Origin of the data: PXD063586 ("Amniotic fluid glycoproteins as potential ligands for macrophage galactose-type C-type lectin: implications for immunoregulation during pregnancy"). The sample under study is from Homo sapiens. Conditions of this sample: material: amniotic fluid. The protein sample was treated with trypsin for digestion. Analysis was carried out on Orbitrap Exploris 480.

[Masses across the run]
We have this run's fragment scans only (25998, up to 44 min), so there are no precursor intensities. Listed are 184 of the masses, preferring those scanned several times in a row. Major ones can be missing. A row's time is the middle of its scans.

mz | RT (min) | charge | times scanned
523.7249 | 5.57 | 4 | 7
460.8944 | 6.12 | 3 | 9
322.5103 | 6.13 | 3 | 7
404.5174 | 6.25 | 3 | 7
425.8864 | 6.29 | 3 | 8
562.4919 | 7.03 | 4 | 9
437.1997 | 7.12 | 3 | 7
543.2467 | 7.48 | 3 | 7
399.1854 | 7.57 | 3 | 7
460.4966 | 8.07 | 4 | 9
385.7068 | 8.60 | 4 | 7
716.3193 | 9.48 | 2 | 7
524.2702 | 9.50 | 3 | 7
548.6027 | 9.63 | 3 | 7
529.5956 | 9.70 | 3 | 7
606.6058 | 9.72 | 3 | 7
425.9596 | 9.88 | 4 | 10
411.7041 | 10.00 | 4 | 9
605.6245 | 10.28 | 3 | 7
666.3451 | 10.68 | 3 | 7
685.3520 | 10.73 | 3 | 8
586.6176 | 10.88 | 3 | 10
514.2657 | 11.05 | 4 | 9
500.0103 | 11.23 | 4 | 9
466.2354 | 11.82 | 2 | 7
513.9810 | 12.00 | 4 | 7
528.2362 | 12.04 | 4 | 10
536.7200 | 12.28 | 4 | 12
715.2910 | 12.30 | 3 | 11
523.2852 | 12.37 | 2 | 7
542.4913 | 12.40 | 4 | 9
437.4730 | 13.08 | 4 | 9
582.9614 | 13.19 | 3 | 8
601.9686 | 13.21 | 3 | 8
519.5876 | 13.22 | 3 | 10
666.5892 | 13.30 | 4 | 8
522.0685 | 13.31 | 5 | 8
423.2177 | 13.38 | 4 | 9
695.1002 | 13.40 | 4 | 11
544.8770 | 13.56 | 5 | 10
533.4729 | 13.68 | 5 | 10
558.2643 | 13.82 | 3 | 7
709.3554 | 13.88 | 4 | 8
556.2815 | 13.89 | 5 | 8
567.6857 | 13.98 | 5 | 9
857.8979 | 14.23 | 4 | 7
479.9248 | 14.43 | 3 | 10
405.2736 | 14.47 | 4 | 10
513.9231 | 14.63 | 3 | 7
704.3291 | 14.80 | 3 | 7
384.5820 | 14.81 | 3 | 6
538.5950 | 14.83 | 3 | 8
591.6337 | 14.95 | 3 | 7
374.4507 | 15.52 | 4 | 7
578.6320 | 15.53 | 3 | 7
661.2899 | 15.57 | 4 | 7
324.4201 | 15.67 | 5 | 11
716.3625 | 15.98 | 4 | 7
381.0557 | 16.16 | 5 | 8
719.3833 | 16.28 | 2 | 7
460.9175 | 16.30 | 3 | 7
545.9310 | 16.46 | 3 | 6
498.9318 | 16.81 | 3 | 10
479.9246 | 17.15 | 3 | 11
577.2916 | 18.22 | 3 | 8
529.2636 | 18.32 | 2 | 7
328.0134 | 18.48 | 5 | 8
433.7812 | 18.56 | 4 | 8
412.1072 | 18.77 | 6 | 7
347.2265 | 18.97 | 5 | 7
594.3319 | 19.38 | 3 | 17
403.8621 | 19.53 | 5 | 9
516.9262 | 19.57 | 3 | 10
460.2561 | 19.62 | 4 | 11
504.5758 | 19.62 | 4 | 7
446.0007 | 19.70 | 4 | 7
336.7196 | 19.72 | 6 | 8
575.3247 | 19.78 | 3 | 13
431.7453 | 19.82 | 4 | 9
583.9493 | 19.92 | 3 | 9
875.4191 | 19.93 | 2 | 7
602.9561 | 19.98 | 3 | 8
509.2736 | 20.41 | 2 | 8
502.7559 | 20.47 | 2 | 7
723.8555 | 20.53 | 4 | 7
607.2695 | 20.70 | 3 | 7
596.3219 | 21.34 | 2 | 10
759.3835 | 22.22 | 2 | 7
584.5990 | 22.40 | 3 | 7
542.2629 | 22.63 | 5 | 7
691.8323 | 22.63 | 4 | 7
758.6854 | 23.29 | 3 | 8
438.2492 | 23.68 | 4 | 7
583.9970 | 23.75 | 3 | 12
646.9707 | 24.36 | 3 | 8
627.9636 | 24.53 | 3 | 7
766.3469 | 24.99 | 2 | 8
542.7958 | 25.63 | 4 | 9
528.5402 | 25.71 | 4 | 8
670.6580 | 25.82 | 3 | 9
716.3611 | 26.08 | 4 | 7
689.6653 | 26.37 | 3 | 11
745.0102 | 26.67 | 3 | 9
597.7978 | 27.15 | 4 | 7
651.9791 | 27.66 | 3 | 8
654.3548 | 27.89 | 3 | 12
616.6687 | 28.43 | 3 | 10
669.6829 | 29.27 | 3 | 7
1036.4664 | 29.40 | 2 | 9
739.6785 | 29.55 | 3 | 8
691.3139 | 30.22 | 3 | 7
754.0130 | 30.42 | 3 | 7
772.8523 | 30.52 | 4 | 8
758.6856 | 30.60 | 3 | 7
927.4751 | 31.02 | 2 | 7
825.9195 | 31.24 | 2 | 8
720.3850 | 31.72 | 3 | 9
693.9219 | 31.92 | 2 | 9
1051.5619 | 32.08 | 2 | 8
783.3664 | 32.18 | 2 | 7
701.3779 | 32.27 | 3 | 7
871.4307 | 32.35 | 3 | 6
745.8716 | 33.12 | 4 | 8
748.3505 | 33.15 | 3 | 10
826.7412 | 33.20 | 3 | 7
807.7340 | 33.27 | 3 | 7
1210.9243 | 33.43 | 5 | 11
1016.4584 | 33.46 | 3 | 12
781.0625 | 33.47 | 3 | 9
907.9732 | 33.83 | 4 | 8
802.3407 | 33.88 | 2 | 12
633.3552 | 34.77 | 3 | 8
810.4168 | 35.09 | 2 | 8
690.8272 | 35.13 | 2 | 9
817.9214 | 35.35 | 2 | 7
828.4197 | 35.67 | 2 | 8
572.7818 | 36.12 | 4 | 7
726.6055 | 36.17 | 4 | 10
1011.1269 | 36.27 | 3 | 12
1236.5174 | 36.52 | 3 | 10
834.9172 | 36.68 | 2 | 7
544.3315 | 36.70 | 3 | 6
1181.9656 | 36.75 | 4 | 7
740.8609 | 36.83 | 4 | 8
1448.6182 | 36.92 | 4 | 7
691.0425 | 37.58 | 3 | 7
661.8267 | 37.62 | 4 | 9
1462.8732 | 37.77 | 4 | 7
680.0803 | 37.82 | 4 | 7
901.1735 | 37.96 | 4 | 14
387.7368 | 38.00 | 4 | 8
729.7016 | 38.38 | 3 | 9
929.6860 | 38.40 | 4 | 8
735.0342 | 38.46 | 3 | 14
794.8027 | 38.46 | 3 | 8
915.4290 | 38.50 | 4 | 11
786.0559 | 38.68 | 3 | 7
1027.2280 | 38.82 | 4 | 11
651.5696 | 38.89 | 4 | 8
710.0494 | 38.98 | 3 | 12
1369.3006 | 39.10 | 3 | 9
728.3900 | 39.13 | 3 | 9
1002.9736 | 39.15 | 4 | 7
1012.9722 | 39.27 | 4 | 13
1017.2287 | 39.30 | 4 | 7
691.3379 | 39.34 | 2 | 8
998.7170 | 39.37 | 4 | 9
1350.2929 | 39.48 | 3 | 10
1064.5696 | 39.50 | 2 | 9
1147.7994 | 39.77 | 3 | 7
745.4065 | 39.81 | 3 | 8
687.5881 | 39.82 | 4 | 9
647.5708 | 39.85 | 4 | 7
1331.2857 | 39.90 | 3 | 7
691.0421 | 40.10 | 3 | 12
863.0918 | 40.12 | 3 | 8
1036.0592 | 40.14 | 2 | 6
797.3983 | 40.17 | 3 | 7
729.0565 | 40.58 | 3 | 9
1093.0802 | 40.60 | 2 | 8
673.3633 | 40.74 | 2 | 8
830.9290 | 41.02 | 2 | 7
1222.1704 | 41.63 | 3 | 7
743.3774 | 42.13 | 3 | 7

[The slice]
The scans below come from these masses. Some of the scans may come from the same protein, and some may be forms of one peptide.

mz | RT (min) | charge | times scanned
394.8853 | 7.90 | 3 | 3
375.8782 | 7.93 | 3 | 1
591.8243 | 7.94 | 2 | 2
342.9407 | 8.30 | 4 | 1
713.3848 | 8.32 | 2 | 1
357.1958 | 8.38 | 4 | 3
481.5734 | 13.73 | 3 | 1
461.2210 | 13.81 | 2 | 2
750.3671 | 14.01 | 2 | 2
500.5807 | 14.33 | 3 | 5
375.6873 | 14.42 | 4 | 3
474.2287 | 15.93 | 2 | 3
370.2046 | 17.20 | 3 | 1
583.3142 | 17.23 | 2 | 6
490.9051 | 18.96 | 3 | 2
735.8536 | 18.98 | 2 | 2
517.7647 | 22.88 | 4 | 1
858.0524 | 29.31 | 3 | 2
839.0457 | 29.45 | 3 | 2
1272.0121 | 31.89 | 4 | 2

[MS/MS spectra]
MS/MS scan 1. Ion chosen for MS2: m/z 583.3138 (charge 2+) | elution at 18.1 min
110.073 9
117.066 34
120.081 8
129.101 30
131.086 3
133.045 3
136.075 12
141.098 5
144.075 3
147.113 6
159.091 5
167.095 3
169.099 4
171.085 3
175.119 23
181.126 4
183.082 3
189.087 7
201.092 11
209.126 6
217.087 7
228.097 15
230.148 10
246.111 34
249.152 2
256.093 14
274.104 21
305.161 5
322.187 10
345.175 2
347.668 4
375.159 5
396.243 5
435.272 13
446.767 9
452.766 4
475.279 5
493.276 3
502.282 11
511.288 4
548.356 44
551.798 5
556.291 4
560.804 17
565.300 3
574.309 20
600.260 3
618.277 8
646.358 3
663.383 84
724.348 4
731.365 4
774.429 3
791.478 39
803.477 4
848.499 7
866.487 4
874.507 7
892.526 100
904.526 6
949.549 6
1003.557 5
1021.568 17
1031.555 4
Potential peptides: {"(+57.02)-SETKDLLFR": "90%"}
Protein: Serotransferrin (TF, P02787)
Fragment assignments:
175.12  y1+
322.19  y2+
435.27  y3+
548.36  y4+
663.38  y5+
791.48  y6+
396.24  y6++
892.53  y7+
446.77  y7++
1021.57  y8+
511.29  y8++
274.10  b2+
618.28  b5+
305.16  y2-NH3+
646.36  y5-NH3+
874.51  y7-H2O+
1003.56  y8-H2O+
502.28  y8-H2O++
256.09  b2-H2O+
600.26  b5-H2O+
117.07  a1+
246.11  a2+
574.31  prec-H2O++
230.15  internal TK
345.18  internal TKD
120.08  Imm-F

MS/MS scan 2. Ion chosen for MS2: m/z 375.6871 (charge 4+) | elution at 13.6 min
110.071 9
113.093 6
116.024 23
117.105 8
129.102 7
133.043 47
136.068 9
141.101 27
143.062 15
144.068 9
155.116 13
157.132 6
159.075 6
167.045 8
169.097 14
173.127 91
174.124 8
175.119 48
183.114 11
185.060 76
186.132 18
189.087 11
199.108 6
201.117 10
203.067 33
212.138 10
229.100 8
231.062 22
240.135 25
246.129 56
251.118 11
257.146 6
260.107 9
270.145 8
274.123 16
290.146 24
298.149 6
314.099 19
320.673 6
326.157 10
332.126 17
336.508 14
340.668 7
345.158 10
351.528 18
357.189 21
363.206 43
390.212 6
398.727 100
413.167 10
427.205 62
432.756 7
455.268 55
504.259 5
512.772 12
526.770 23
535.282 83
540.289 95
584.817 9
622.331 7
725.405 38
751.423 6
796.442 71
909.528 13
Potential peptides: {"DDTVC(+57.02)LAK(+57.02)LHDR": "90%"}
Protein: Serotransferrin (TF, P02787)
Fragment assignments:
175.12  y1+
290.15  y2+
427.21  y3+
540.29  y4+
725.41  y5+
363.21  y5++
796.44  y6+
398.73  y6++
909.53  y7+
455.27  y7++
535.28  y8++
357.19  y8+++
584.82  y9++
390.21  y9+++
231.06  b2+
526.77  y8-NH3++
314.10  b3-H2O+
413.17  b4-H2O+
203.07  a2+
246.13  internal C(+57.02)L-CO
260.11  internal VC(+57.02)
274.12  internal C(+57.02)L
345.16  internal C(+57.02)LA
110.07  Imm-H
133.04  Imm-C(cam)

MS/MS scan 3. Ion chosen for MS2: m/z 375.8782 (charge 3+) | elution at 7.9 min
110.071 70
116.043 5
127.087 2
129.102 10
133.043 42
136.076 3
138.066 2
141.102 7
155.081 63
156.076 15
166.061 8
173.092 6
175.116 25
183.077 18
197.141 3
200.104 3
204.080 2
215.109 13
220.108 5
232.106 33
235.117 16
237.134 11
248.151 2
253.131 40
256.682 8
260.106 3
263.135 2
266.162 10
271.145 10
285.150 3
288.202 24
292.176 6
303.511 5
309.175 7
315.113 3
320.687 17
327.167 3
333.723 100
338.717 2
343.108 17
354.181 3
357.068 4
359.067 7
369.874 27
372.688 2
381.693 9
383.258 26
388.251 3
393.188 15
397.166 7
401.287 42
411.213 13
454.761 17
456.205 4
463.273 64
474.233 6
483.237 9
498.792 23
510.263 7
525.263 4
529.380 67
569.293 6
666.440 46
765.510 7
Potential peptides: {"EAC(+57.02)VHKILR": "99%"}
Protein: Serotransferrin (TF, P02787)
Fragment assignments:
175.12  y1+
288.20  y2+
401.29  y3+
529.38  y4+
666.44  y5+
333.72  y5++
765.51  y6+
383.26  y6++
463.27  y7++
498.79  y8++
256.68  y4-NH3++
454.76  y7-NH3++
183.08  b2-H2O+
343.11  b3-H2O+
173.09  a2+
369.87  prec-H2O+++
237.13  internal VH
260.11  internal C(+57.02)V
266.16  internal HK
397.17  internal C(+57.02)VH
525.26  internal C(+57.02)VHK
110.07  Imm-H
133.04  Imm-C(cam)

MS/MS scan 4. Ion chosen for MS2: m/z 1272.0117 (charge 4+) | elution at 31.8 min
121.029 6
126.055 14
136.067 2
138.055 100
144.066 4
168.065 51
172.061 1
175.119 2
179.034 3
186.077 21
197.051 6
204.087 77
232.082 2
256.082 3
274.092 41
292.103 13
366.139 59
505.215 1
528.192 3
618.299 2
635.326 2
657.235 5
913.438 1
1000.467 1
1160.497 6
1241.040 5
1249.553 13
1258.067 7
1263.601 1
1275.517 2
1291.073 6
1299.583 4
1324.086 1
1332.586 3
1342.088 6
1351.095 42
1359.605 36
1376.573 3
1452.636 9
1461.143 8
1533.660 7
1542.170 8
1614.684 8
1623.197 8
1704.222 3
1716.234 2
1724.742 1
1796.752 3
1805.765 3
Potential peptides: {"QQQHLFGSNVTDC(+57.02)SGNFC(+57.02)LFR, carrying an N-glycan of composition HexNAc5Hex6NeuAc2 (+2569.905 Da) at an undetermined site": "90%"}
Protein: Serotransferrin (TF, P02787)
Fragment assignments:
175.12  y1+
913.44  y7+
1000.47  y8+
1160.50  y9+
1275.52  y10+
1376.57  y11+
635.33  b5+
505.22  b4-NH3+
618.30  b5-NH3+
138.06  ox HexNAc fragment
144.07  ox HexNAc fragment
168.07  ox HexNAc-2H2O
186.08  ox HexNAc-H2O
204.09  ox HexNAc
274.09  ox NeuAc-H2O
292.10  ox NeuAc
366.14  ox HexHexNAc
528.19  ox Hex2HexNAc
657.24  ox HexHexNAcNeuAc
1258.07  Y0++
1359.61  Y1++
1461.14  Y2++
1542.17  Y3++
1623.20  Y4++
1704.22  Y5++

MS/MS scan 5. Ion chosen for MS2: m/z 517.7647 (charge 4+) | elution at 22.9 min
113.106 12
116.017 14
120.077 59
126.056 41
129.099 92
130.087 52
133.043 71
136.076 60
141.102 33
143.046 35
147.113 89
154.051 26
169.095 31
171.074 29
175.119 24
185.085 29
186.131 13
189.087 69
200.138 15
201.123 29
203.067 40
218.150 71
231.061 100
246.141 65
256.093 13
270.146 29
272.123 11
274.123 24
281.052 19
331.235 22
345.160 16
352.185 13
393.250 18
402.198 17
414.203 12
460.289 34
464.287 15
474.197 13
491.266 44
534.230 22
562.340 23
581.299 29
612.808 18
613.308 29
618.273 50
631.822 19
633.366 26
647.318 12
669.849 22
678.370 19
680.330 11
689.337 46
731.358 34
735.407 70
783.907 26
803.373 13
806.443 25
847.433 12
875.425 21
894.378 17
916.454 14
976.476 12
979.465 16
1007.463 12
Potential peptides: {"(+57.02)-SETKDLLFRDDTVC(+57.02)LAK": "70%", "other": "30%"}
Protein: Serotransferrin (TF, P02787), if the peptide is right
Fragment assignments:
147.11  y1+
218.15  y2+
331.24  y3+
491.27  y4+
612.81  y10++
618.27  b5+
731.36  b6+
631.82  b10++
689.34  b11++
130.09  y1-NH3+
200.14  y2-H2O+
201.12  y2-NH3+
256.09  b2-H2O+
680.33  b11-H2O++
345.16  internal C(+57.02)LA
534.23  internal FRDD
133.04  Imm-C(cam)

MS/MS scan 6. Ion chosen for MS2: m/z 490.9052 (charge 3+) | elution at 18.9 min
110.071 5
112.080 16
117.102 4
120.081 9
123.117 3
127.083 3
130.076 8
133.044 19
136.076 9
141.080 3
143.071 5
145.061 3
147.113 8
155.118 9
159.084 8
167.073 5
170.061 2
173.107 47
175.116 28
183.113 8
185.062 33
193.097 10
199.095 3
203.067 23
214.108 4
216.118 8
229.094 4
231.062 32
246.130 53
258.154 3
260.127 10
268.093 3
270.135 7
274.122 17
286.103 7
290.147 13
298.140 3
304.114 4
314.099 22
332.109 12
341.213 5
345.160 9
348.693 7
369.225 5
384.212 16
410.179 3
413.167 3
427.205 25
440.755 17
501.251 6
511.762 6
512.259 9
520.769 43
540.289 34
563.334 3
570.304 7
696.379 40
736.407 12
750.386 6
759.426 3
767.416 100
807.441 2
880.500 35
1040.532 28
Compared with scan 2, the neutral mass is about 29.03 Da lighter. The peaks in common include scan 2's b2+, y1+, y2+, y3+ and y4+. Moved by the same mass, divided by the ion's charge: that scan's y5+ to 696.38, y5++ to 348.69, y6+ to 767.42, y6++ to 384.21, y7+ to 880.50.
Potential peptides: {"DDTVC(+57.02)LAK(+27.99)LHDR": "90%"}
Protein: Serotransferrin (TF, P02787)
Fragment assignments:
175.12  y1+
290.15  y2+
427.21  y3+
214.11  y3++
540.29  y4+
696.38  y5+
348.69  y5++
767.42  y6+
384.21  y6++
880.50  y7+
440.76  y7++
1040.53  y8+
520.77  y8++
570.30  y9++
231.06  b2+
332.11  b3+
410.18  y3-NH3+
750.39  y6-NH3+
511.76  y8-H2O++
512.26  y8-NH3++
314.10  b3-H2O+
413.17  b4-H2O+
203.07  a2+
304.11  a3+
274.12  internal C(+57.02)L
345.16  internal C(+57.02)LA
501.25  internal C(+57.02)LAK(+27.99)
110.07  Imm-H
133.04  Imm-C(cam)

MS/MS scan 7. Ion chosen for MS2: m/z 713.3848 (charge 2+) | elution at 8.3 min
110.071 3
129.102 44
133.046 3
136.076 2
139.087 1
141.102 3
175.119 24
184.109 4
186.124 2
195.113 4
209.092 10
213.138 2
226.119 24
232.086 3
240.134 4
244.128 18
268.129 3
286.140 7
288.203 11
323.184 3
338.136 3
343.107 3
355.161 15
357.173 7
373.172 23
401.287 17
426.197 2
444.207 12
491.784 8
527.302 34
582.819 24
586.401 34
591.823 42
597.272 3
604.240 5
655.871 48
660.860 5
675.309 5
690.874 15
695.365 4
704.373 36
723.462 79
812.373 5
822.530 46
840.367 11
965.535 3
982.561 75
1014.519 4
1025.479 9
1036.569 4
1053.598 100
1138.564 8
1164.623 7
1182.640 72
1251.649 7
Against scan 3, this peptide measures about 300.14 Da heavier. Recurring here: that scan's y1+, y2+ and y3+.
Potential peptides: {"DKEAC(+57.02)VHK(+57.02)ILR": "90%"}
Protein: Serotransferrin (TF, P02787)
Fragment assignments:
175.12  y1+
288.20  y2+
401.29  y3+
586.40  y4+
723.46  y5+
822.53  y6+
982.56  y7+
491.78  y7++
1053.60  y8+
527.30  y8++
1182.64  y9+
591.82  y9++
655.87  y10++
244.13  b2+
373.17  b3+
444.21  b4+
604.24  b5+
840.37  b7+
1025.48  b8+
1138.56  b9+
1251.65  b10+
965.54  y7-NH3+
1036.57  y8-NH3+
1164.62  y9-H2O+
582.82  y9-H2O++
226.12  b2-H2O+
355.16  b3-H2O+
426.20  b4-H2O+
812.37  a7+
704.37  prec-H2O++
323.18  internal HK(+57.02)
110.07  Imm-H

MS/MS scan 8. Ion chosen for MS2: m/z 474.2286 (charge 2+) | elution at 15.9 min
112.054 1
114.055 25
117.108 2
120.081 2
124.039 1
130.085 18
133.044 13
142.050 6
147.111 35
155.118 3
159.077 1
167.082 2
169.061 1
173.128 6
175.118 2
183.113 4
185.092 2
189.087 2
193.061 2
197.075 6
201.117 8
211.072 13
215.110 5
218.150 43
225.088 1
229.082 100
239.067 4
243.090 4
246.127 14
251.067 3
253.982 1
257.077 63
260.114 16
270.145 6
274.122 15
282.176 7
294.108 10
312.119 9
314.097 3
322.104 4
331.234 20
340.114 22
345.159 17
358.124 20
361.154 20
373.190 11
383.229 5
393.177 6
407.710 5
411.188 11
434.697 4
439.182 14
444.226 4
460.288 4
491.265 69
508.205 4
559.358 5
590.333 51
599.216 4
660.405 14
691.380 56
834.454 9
Potential peptides: {"(+26.02)-DDTVC(+57.02)LAK": "85%", "other": "15%"}
Protein: Serotransferrin (TF, P02787)
Fragment assignments:
147.11  y1+
218.15  y2+
331.23  y3+
491.27  y4+
590.33  y5+
691.38  y6+
142.05  b1+
257.08  b2+
358.12  b3+
130.09  y1-NH3+
239.07  b2-H2O+
340.11  b3-H2O+
439.18  b4-H2O+
599.22  b5-H2O+
114.06  a1+
229.08  a2+
246.13  internal C(+57.02)L-CO
274.12  internal C(+57.02)L
345.16  internal C(+57.02)LA
361.15  internal TVC(+57.02)
373.19  internal VC(+57.02)L
444.23  internal VC(+57.02)LA
133.04  Imm-C(cam)

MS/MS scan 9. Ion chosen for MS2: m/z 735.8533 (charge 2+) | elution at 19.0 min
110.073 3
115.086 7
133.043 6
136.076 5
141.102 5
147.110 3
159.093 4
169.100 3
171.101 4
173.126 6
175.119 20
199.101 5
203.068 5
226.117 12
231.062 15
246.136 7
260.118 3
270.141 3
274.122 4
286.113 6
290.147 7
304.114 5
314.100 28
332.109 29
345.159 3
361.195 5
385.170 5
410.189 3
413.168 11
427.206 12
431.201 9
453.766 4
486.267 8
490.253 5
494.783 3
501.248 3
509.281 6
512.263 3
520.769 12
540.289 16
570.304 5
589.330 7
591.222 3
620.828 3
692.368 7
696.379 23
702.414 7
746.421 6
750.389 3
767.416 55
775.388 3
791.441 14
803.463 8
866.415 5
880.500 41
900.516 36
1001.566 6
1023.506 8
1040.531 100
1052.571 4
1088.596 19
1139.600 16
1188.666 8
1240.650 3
The same neutral mass as scan 6, at another charge and at about the same time. Recurring here: scan 6's y3+, y4+, y5+, y6+, y7+, y8+, y8++ and y9++.
Potential peptides: {"DDTVC(+57.02)LAK(+27.99)LHDR": "90%"}
Protein: Serotransferrin (TF, P02787)
Fragment assignments:
175.12  y1+
290.15  y2+
427.21  y3+
540.29  y4+
696.38  y5+
767.42  y6+
880.50  y7+
1040.53  y8+
520.77  y8++
1139.60  y9+
570.30  y9++
1240.65  y10+
620.83  y10++
231.06  b2+
332.11  b3+
750.39  y6-NH3+
1023.51  y8-NH3+
314.10  b3-H2O+
413.17  b4-H2O+
203.07  a2+
304.11  a3+
274.12  internal C(+57.02)L
345.16  internal C(+57.02)LA
501.25  internal C(+57.02)LAK(+27.99)
110.07  Imm-H
133.04  Imm-C(cam)

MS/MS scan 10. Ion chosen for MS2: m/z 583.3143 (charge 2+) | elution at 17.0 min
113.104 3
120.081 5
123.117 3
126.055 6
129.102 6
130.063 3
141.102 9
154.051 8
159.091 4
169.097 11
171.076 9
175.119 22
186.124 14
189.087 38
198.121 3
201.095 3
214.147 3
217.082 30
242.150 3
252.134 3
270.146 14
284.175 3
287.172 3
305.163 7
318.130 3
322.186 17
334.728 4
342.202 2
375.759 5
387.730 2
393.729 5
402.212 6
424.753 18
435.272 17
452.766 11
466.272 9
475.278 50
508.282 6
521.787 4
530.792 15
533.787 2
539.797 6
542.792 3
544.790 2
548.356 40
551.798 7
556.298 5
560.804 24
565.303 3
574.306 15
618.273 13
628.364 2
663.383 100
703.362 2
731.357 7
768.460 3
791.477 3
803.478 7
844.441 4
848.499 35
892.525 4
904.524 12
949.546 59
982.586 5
Same precursor as scan 1. A modification may sit on another residue here, which would move the fragments between the two sites. Recurring here: that scan's b5+, y1+, y2+, y3+, y4+ and y5+.
Potential peptides: {"SETK(+57.02)DLLFR": "75%", "other": "25%"}
Protein: Serotransferrin (TF, P02787), if the peptide is right
Fragment assignments:
175.12  y1+
322.19  y2+
435.27  y3+
548.36  y4+
663.38  y5+
848.50  y6+
424.75  y6++
949.55  y7+
475.28  y7++
539.80  y8++
217.08  b2+
318.13  b3+
618.27  b5+
731.36  b6+
844.44  b7+
305.16  y2-NH3+
466.27  y7-H2O++
530.79  y8-H2O++
189.09  a2+
703.36  a6+
574.31  prec-H2O++
287.17  internal TK(+57.02)
342.20  internal DLL
120.08  Imm-F

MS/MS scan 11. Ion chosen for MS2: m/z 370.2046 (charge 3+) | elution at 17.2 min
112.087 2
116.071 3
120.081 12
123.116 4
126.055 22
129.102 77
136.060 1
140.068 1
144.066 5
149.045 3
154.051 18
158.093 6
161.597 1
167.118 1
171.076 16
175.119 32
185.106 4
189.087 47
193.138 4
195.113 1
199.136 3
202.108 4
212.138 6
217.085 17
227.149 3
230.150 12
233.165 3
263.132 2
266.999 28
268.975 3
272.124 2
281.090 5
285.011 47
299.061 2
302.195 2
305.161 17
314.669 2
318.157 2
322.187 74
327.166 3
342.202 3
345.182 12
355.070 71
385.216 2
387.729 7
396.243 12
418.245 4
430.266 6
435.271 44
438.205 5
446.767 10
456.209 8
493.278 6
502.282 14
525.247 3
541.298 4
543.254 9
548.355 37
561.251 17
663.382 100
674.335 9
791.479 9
Compared with scan 1, this peptide measures about 57.02 Da lighter. Shared peaks include that scan's y1+, y2+, y3+, y4+, y5+, y6+, y6++ and y7++. Shifted by that mass: that scan's b2+ to 217.09, b5+ to 561.25.
Potential peptides: {"SETKDLLFR": "99%"}
Protein: Serotransferrin (TF, P02787)
Fragment assignments:
175.12  y1+
322.19  y2+
161.60  y2++
435.27  y3+
548.36  y4+
663.38  y5+
791.48  y6+
396.24  y6++
446.77  y7++
217.09  b2+
561.25  b5+
674.34  b6+
158.09  y1-NH3+
305.16  y2-NH3+
418.25  y3-NH3+
387.73  y6-NH3++
502.28  y8-H2O++
272.12  b5-H2O++
189.09  a2+
212.14  internal TK-H2O
230.15  internal TK
342.20  internal DLL
112.09  Imm-R-NH3
120.08  Imm-F

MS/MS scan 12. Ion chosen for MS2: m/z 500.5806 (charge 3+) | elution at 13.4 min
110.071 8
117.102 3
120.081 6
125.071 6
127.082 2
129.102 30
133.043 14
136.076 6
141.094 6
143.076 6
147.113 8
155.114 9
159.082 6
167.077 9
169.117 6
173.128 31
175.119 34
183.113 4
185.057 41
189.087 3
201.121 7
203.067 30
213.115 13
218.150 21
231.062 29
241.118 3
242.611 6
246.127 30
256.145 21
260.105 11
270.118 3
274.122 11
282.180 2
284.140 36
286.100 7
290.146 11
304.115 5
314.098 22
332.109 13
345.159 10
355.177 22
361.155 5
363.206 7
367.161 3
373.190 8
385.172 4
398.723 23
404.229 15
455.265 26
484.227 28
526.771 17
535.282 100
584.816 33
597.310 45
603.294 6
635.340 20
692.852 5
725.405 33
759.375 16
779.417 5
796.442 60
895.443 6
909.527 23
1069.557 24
Same neutral mass as scan 2, at another charge and at about the same time. A modification may sit on another residue here, which would move the fragments between the two sites. Recurring here: that scan's y5+, y5++, y6+, y6++, y7+, y7++, y8++ and y9++.
Potential peptides: {"DDTVC(+57.02)LAKLH(+57.02)DR": "90%"}
Protein: Serotransferrin (TF, P02787)
Fragment assignments:
175.12  y1+
290.15  y2+
484.23  y3+
597.31  y4+
725.41  y5+
363.21  y5++
796.44  y6+
398.72  y6++
909.53  y7+
455.27  y7++
1069.56  y8+
535.28  y8++
584.82  y9++
635.34  y10++
692.85  y11++
231.06  b2+
332.11  b3+
779.42  y6-NH3+
526.77  y8-NH3++
314.10  b3-H2O+
203.07  a2+
304.12  a3+
246.13  internal C(+57.02)L-CO
260.11  internal VC(+57.02)
274.12  internal C(+57.02)L
345.16  internal C(+57.02)LA
361.16  internal TVC(+57.02)
373.19  internal VC(+57.02)L
110.07  Imm-H
133.04  Imm-C(cam)

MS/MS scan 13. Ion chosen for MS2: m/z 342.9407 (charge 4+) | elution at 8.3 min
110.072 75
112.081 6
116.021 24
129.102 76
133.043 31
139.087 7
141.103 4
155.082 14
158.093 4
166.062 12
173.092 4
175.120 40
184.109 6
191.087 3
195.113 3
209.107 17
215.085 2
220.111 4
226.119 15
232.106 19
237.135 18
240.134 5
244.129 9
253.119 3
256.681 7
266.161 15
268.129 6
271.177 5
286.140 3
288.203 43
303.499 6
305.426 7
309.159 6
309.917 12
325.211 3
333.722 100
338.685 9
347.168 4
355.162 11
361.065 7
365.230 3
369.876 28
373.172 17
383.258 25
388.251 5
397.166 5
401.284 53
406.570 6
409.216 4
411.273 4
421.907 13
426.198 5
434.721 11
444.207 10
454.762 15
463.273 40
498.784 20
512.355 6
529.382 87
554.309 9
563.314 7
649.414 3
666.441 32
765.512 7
Relative to scan 7, this peptide measures about 57.02 Da lighter. Recurring here: scan 7's b2+, b3+, b4+, y1+, y2+ and y3+. Moved by the same mass, divided by the ion's charge: scan 7's y4+ to 529.38, y5+ to 666.44, y6+ to 765.51, y7++ to 463.27, y9++ to 563.31.
Potential peptides: {"DKEAC(+57.02)VHKILR": "99%"}
Protein: Serotransferrin (TF, P02787)
Fragment assignments:
175.12  y1+
288.20  y2+
401.28  y3+
529.38  y4+
666.44  y5+
333.72  y5++
765.51  y6+
383.26  y6++
463.27  y7++
563.31  y9++
244.13  b2+
373.17  b3+
444.21  b4+
158.09  y1-NH3+
271.18  y2-NH3+
512.36  y4-NH3+
256.68  y4-NH3++
649.41  y5-NH3+
325.21  y5-NH3++
454.76  y7-NH3++
554.31  y9-H2O++
226.12  b2-H2O+
355.16  b3-H2O+
426.20  b4-H2O+
338.69  prec-NH3++++
237.14  internal VH
266.16  internal HK
365.23  internal VHK
397.17  internal C(+57.02)VH
110.07  Imm-H
133.04  Imm-C(cam)

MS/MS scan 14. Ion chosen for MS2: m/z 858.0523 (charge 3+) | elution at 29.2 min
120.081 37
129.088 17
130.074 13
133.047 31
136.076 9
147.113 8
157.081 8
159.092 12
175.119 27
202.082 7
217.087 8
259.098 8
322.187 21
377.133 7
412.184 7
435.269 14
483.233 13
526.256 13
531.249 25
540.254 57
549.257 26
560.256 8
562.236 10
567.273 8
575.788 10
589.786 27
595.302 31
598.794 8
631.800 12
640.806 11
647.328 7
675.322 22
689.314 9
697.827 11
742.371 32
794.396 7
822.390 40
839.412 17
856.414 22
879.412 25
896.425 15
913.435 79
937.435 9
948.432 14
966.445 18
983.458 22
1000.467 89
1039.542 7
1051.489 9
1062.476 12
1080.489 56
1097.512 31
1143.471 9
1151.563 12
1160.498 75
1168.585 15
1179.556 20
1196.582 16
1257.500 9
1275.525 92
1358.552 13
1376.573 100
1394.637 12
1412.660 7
Potential peptides: {"QQQH(+57.02)LFGSNVTDC(+57.02)SGNFC(+57.02)LFR": "70%", "other": "30%"}
Protein: Serotransferrin (TF, P02787), if the peptide is right
Fragment assignments:
175.12  y1+
322.19  y2+
435.27  y3+
595.30  y4+
742.37  y5+
856.41  y6+
913.44  y7+
1000.47  y8+
1160.50  y9+
1275.53  y10+
1376.57  y11+
839.41  b6+
1097.51  b9+
549.26  b9++
1196.58  b10+
598.79  b10++
1412.66  b12+
1143.47  y9-NH3+
1358.55  y11-H2O+
562.24  b4-NH3+
675.32  b5-NH3+
822.39  b6-NH3+
879.41  b7-NH3+
966.45  b8-NH3+
483.23  b8-H2O++
1080.49  b9-NH3+
540.25  b9-H2O++
1179.56  b10-NH3+
589.79  b10-H2O++
640.81  b11-NH3++
1394.64  b12-H2O+
697.83  b12-H2O++
1168.59  a10+
202.08  internal SN
120.08  Imm-F

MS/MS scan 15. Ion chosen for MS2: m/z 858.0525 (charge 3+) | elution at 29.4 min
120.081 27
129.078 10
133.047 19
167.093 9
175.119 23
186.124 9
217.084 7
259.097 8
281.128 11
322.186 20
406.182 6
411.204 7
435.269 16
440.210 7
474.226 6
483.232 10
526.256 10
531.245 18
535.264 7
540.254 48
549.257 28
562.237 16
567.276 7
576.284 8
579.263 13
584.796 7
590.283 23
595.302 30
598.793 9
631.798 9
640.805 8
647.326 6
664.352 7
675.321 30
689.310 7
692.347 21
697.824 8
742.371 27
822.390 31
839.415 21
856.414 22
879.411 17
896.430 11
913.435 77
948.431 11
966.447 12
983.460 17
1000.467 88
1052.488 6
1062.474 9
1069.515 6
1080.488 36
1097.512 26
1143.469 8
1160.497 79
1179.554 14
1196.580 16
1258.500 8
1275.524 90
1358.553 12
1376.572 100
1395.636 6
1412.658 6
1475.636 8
Potential peptides: {"QQQH(+57.02)LFGSNVTDC(+57.02)SGNFC(+57.02)LFR": "70%", "other": "30%"}
Protein: Serotransferrin (TF, P02787), if the peptide is right
Fragment assignments:
175.12  y1+
322.19  y2+
435.27  y3+
595.30  y4+
742.37  y5+
856.41  y6+
913.44  y7+
1000.47  y8+
1160.50  y9+
1275.52  y10+
1376.57  y11+
1475.64  y12+
579.26  b4+
692.35  b5+
839.42  b6+
896.43  b7+
983.46  b8+
1097.51  b9+
549.26  b9++
1196.58  b10+
598.79  b10++
1412.66  b12+
1143.47  y9-NH3+
1258.50  y10-NH3+
1358.55  y11-H2O+
562.24  b4-NH3+
281.13  b4-H2O++
675.32  b5-NH3+
822.39  b6-NH3+
411.20  b6-H2O++
879.41  b7-NH3+
440.21  b7-NH3++
966.45  b8-NH3+
483.23  b8-H2O++
1080.49  b9-NH3+
540.25  b9-H2O++
1179.55  b10-NH3+
590.28  b10-NH3++
640.81  b11-NH3++
1395.64  b12-NH3+
697.82  b12-H2O++
664.35  a5+
1069.52  a9+
217.08  internal TD
120.08  Imm-F

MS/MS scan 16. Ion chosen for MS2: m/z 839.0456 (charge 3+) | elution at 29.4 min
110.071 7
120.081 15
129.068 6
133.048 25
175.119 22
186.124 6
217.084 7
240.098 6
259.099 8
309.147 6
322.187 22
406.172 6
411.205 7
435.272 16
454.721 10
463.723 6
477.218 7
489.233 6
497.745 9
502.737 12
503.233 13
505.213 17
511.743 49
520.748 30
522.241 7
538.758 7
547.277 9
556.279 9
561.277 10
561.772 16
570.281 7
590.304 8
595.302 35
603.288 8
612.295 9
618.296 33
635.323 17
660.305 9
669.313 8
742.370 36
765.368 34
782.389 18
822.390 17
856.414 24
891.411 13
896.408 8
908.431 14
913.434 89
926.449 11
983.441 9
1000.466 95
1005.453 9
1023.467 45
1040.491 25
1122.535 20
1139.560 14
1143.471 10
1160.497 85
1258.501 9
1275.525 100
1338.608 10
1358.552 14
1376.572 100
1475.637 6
Potential peptides: {"QQQHLFGSNVTDC(+57.02)SGNFC(+57.02)LFR": "99%"}
Protein: Serotransferrin (TF, P02787)
Fragment assignments:
175.12  y1+
322.19  y2+
435.27  y3+
595.30  y4+
742.37  y5+
856.41  y6+
913.43  y7+
1000.47  y8+
1160.50  y9+
1275.53  y10+
1376.57  y11+
1475.64  y12+
522.24  b4+
635.32  b5+
782.39  b6+
926.45  b8+
463.72  b8++
1040.49  b9+
520.75  b9++
1139.56  b10+
570.28  b10++
896.41  y7-NH3+
983.44  y8-NH3+
1143.47  y9-NH3+
1258.50  y10-NH3+
1358.55  y11-H2O+
240.10  b2-NH3+
505.21  b4-NH3+
618.30  b5-NH3+
765.37  b6-NH3+
822.39  b7-NH3+
411.21  b7-H2O++
908.43  b8-H2O+
454.72  b8-H2O++
1023.47  b9-NH3+
511.74  b9-H2O++
1122.54  b10-NH3+
561.28  b10-H2O++
561.77  b10-NH3++
612.30  b11-NH3++
1338.61  b12-NH3+
669.31  b12-H2O++
217.08  internal TD
406.17  internal FGSN
110.07  Imm-H
120.08  Imm-F

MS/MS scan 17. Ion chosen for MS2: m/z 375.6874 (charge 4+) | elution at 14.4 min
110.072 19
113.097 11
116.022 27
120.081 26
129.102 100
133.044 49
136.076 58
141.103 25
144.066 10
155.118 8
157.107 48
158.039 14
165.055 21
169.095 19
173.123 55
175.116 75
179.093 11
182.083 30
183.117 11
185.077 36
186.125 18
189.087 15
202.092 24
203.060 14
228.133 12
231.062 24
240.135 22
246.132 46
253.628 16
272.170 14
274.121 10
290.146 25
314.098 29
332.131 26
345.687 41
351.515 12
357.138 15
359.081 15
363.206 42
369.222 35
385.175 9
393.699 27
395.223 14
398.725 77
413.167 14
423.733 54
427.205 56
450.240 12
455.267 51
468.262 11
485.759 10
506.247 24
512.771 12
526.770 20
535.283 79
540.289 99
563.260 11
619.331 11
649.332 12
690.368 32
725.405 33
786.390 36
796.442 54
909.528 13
Same neutral mass as scan 12, at another charge. A modification may sit on another residue here, which would move the fragments between the two sites. Shared peaks include scan 12's y2+, y5+, y5++, y6+, y6++, y7+, y7++ and y8++.
Potential peptides: {"DDTVC(+57.02)LAK(+57.02)LHDR": "90%"}
Protein: Serotransferrin (TF, P02787)
Fragment assignments:
290.15  y2+
427.21  y3+
540.29  y4+
725.41  y5+
363.21  y5++
796.44  y6+
398.73  y6++
909.53  y7+
455.27  y7++
535.28  y8++
231.06  b2+
157.11  y1-H2O+
526.77  y8-NH3++
314.10  b3-H2O+
413.17  b4-H2O+
110.07  Imm-H
133.04  Imm-C(cam)

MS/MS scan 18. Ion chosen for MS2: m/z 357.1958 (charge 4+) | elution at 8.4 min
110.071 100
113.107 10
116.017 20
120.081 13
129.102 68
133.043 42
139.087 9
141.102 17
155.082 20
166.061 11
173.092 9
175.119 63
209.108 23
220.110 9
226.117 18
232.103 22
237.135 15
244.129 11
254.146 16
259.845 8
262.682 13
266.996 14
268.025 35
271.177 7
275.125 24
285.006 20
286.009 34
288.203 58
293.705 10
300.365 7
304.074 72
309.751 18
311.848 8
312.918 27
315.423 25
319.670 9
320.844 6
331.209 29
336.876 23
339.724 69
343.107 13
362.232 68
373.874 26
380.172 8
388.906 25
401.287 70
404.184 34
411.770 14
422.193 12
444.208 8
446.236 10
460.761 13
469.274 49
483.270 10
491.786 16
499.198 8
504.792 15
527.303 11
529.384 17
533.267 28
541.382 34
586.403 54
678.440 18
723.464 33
The same neutral mass as scan 7, at another charge and at about the same time. The peaks in common include scan 7's b4+, y1+, y2+, y3+, y4+, y5+, y7++ and y8++.
Potential peptides: {"DKEAC(+57.02)VHK(+57.02)ILR": "65%", "DKEAC(+57.02)VH(+57.02)KILR": "5%", "other": "30%"}
Protein: Serotransferrin (TF, P02787), if the peptide is right
Fragment assignments for the leading candidate:
175.12  y1+
288.20  y2+
401.29  y3+
586.40  y4+
293.71  y4++
723.46  y5+
362.23  y5++
411.77  y6++
491.79  y7++
527.30  y8++
244.13  b2+
444.21  b4+
271.18  y2-NH3+
483.27  y7-NH3++
226.12  b2-H2O+
110.07  Imm-H
133.04  Imm-C(cam)

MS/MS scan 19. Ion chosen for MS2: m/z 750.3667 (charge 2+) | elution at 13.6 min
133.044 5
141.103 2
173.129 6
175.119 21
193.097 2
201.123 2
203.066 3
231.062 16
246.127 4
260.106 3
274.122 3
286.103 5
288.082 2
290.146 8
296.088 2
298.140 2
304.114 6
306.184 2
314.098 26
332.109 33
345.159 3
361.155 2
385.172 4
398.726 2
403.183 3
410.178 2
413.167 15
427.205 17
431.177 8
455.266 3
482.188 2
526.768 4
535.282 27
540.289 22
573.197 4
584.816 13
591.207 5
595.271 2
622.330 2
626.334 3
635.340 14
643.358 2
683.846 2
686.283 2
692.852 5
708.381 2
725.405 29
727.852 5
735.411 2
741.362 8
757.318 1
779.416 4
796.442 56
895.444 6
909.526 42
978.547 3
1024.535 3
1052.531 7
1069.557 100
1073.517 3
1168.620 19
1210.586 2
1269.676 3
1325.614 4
The same neutral mass as scan 2, at another charge and at about the same time. Shared peaks include scan 2's y4+, y5+, y6+, y6++, y7+, y7++, y8++ and y9++.
Potential peptides: {"DDTVC(+57.02)LAK(+57.02)LHDR": "90%"}
Protein: Serotransferrin (TF, P02787)
Fragment assignments:
175.12  y1+
290.15  y2+
427.21  y3+
540.29  y4+
725.41  y5+
796.44  y6+
398.73  y6++
909.53  y7+
455.27  y7++
1069.56  y8+
535.28  y8++
1168.62  y9+
584.82  y9++
1269.68  y10+
635.34  y10++
692.85  y11++
231.06  b2+
332.11  b3+
431.18  b4+
591.21  b5+
1210.59  b10+
1325.61  b11+
410.18  y3-NH3+
708.38  y5-NH3+
779.42  y6-NH3+
1052.53  y8-NH3+
526.77  y8-NH3++
626.33  y10-H2O++
683.85  y11-H2O++
314.10  b3-H2O+
413.17  b4-H2O+
573.20  b5-H2O+
686.28  b6-H2O+
757.32  b7-H2O+
203.07  a2+
304.11  a3+
403.18  a4+
741.36  prec-H2O++
173.13  internal TV-CO
201.12  internal TV
246.13  internal C(+57.02)L-CO
260.11  internal VC(+57.02)
274.12  internal C(+57.02)L
345.16  internal C(+57.02)LA
361.16  internal TVC(+57.02)
133.04  Imm-C(cam)

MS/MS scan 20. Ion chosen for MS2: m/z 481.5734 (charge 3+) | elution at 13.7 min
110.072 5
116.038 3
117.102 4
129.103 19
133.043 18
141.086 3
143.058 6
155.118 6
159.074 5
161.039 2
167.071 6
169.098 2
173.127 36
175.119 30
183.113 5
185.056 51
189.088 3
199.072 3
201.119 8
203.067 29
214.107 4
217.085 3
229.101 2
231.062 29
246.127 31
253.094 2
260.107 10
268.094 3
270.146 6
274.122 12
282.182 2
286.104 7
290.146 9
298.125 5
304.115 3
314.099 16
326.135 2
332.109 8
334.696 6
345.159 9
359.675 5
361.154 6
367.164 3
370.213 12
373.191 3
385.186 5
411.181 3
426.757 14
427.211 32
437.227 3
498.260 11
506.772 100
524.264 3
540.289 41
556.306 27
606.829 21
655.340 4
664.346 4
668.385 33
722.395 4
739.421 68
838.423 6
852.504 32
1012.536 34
Relative to scan 19, the neutral mass is about 57.02 Da lighter. The peaks in common include that scan's b2+, b3+, y1+, y2+ and y4+. Shifted by that mass, divided by the ion's charge: scan 19's y5+ to 668.39, y6+ to 739.42, y6++ to 370.21, y7+ to 852.50, y7++ to 426.76.
Potential peptides: {"DDTVC(+57.02)LAKLHDR": "99%"}
Protein: Serotransferrin (TF, P02787)
Fragment assignments:
175.12  y1+
290.15  y2+
214.11  y3++
540.29  y4+
668.39  y5+
334.70  y5++
739.42  y6+
370.21  y6++
852.50  y7+
426.76  y7++
1012.54  y8+
506.77  y8++
556.31  y9++
606.83  y10++
664.35  y11++
231.06  b2+
332.11  b3+
722.40  y6-NH3+
498.26  y8-NH3++
655.34  y11-H2O++
314.10  b3-H2O+
203.07  a2+
304.12  a3+
246.13  internal C(+57.02)L-CO
253.09  internal HD
260.11  internal VC(+57.02)
274.12  internal C(+57.02)L
345.16  internal C(+57.02)LA
361.15  internal TVC(+57.02)
373.19  internal VC(+57.02)L
110.07  Imm-H
133.04  Imm-C(cam)

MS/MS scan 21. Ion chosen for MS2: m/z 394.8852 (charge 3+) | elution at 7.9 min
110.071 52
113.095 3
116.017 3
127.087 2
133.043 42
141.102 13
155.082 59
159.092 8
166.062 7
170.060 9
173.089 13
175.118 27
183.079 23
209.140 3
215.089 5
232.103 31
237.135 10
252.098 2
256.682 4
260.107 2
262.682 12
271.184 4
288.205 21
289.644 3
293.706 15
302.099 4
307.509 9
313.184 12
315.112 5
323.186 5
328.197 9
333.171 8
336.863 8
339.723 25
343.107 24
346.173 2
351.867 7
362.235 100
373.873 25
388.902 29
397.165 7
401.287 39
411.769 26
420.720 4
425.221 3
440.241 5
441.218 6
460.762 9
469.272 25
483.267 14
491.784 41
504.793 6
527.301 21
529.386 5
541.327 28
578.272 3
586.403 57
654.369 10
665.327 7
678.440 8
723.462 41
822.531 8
Against scan 3, this peptide measures about 57.02 Da heavier. The peaks in common include scan 3's y1+, y2+ and y3+. Shifted by that mass, divided by the ion's charge: scan 3's y4+ to 586.40, y5+ to 723.46, y5++ to 362.24, y6+ to 822.53, y6++ to 411.77.
Potential peptides: {"EAC(+57.02)VHK(+57.02)ILR": "90%"}
Protein: Serotransferrin (TF, P02787)
Fragment assignments:
175.12  y1+
288.21  y2+
401.29  y3+
586.40  y4+
293.71  y4++
723.46  y5+
362.24  y5++
822.53  y6+
411.77  y6++
491.78  y7++
527.30  y8++
483.27  y7-NH3++
183.08  b2-H2O+
343.11  b3-H2O+
173.09  a2+
209.14  internal VH-CO
237.14  internal VH
260.11  internal C(+57.02)V
397.17  internal C(+57.02)VH
110.07  Imm-H
133.04  Imm-C(cam)

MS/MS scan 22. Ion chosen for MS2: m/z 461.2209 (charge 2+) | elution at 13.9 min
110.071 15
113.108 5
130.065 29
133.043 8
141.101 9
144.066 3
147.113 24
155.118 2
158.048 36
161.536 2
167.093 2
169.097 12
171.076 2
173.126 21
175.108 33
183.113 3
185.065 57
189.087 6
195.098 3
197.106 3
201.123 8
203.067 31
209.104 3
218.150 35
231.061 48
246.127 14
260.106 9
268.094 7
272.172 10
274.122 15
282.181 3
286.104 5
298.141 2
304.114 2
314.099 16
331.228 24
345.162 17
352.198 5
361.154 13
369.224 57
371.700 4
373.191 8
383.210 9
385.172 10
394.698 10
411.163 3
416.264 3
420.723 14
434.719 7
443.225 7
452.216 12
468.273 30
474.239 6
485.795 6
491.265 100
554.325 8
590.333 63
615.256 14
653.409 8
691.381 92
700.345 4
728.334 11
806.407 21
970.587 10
Relative to scan 8, this peptide measures about 26.02 Da lighter. Recurring here: that scan's y1+, y2+, y4+, y5+ and y6+. Shifted by that mass: that scan's b2+ to 231.06.
Potential peptides: {"DDTVC(+57.02)LAK": "99%"}
Protein: Serotransferrin (TF, P02787)
Fragment assignments:
147.11  y1+
218.15  y2+
491.27  y4+
590.33  y5+
691.38  y6+
806.41  y7+
231.06  b2+
201.12  y2-NH3+
474.24  y4-NH3+
394.70  y7-H2O++
314.10  b3-H2O+
203.07  a2+
304.11  a3+
452.22  prec-H2O++
246.13  internal C(+57.02)L-CO
260.11  internal VC(+57.02)
274.12  internal C(+57.02)L
345.16  internal C(+57.02)LA
361.15  internal TVC(+57.02)
373.19  internal VC(+57.02)L
133.04  Imm-C(cam)

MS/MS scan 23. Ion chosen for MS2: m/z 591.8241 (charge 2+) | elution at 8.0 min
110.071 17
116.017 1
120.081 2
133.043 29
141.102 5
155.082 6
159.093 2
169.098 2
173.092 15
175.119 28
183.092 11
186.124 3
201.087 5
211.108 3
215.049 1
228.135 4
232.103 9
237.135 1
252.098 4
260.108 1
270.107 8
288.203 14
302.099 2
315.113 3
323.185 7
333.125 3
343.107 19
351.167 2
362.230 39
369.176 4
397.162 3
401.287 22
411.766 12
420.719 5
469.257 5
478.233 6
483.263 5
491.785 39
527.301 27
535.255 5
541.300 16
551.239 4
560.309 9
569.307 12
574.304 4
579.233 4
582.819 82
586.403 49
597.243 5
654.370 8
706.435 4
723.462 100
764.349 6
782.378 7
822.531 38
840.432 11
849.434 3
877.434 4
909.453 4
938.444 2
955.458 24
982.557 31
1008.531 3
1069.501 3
Same neutral mass as scan 21, in a different charge state and at about the same time. The peaks in common include scan 21's y2+, y3+, y4+, y5+, y6+, y6++, y7++ and y8++.
Potential peptides: {"EAC(+57.02)VHK(+57.02)ILR": "90%"}
Protein: Serotransferrin (TF, P02787)
Fragment assignments:
175.12  y1+
288.20  y2+
401.29  y3+
586.40  y4+
723.46  y5+
822.53  y6+
411.77  y6++
982.56  y7+
491.79  y7++
527.30  y8++
201.09  b2+
597.24  b5+
1008.53  b8+
706.44  y5-NH3+
343.11  b3-H2O+
579.23  b5-H2O+
764.35  b6-H2O+
877.43  b7-H2O+
173.09  a2+
333.13  a3+
582.82  prec-H2O++
237.14  internal VH
260.11  internal C(+57.02)V
323.19  internal HK(+57.02)
397.16  internal C(+57.02)VH
110.07  Imm-H
133.04  Imm-C(cam)

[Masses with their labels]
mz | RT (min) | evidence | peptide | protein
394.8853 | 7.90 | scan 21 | EAC(+57.02)VHK(+57.02)ILR | TF
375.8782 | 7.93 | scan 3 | EAC(+57.02)VHKILR | TF
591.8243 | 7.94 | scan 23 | EAC(+57.02)VHK(+57.02)ILR | TF
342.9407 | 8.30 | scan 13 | DKEAC(+57.02)VHKILR | TF
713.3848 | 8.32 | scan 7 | DKEAC(+57.02)VHK(+57.02)ILR | TF
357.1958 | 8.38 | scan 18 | DKEAC(+57.02)VHK(+57.02)ILR (uncertain) | TF, if the peptide is right
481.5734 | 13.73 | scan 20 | DDTVC(+57.02)LAKLHDR | TF
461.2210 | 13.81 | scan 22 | DDTVC(+57.02)LAK | TF
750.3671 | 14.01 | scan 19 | DDTVC(+57.02)LAK(+57.02)LHDR | TF
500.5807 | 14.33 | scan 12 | DDTVC(+57.02)LAKLH(+57.02)DR | TF
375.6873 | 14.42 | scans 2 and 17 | DDTVC(+57.02)LAK(+57.02)LHDR | TF
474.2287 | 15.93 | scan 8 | (+26.02)-DDTVC(+57.02)LAK | TF
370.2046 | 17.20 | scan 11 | SETKDLLFR | TF
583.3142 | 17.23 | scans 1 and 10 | (+57.02)-SETKDLLFR | TF
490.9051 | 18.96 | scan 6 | DDTVC(+57.02)LAK(+27.99)LHDR | TF
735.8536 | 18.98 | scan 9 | DDTVC(+57.02)LAK(+27.99)LHDR | TF
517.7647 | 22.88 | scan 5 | (+57.02)-SETKDLLFRDDTVC(+57.02)LAK (uncertain) | TF, if the peptide is right
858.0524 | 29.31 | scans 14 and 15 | QQQH(+57.02)LFGSNVTDC(+57.02)SGNFC(+57.02)LFR (uncertain) | TF, if the peptide is right
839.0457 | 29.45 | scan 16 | QQQHLFGSNVTDC(+57.02)SGNFC(+57.02)LFR | TF
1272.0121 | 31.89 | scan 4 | QQQHLFGSNVTDC(+57.02)SGNFC(+57.02)LFR and an N-glycan of composition HexNAc5Hex6NeuAc2 (+2569.905 Da), position not fixed by the fragments | TF

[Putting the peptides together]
- Scans 1, 2, 3, 4, 6, 7, 8, 9, 11, 12, 13, 16, 17, 19, 20, 21, 22 and 23: 6 peptides of Serotransferrin (TF, P02787). These scans cover residues 611-663 of its 698 residues. Scans 5, 10, 14, 15 and 18 may belong here too.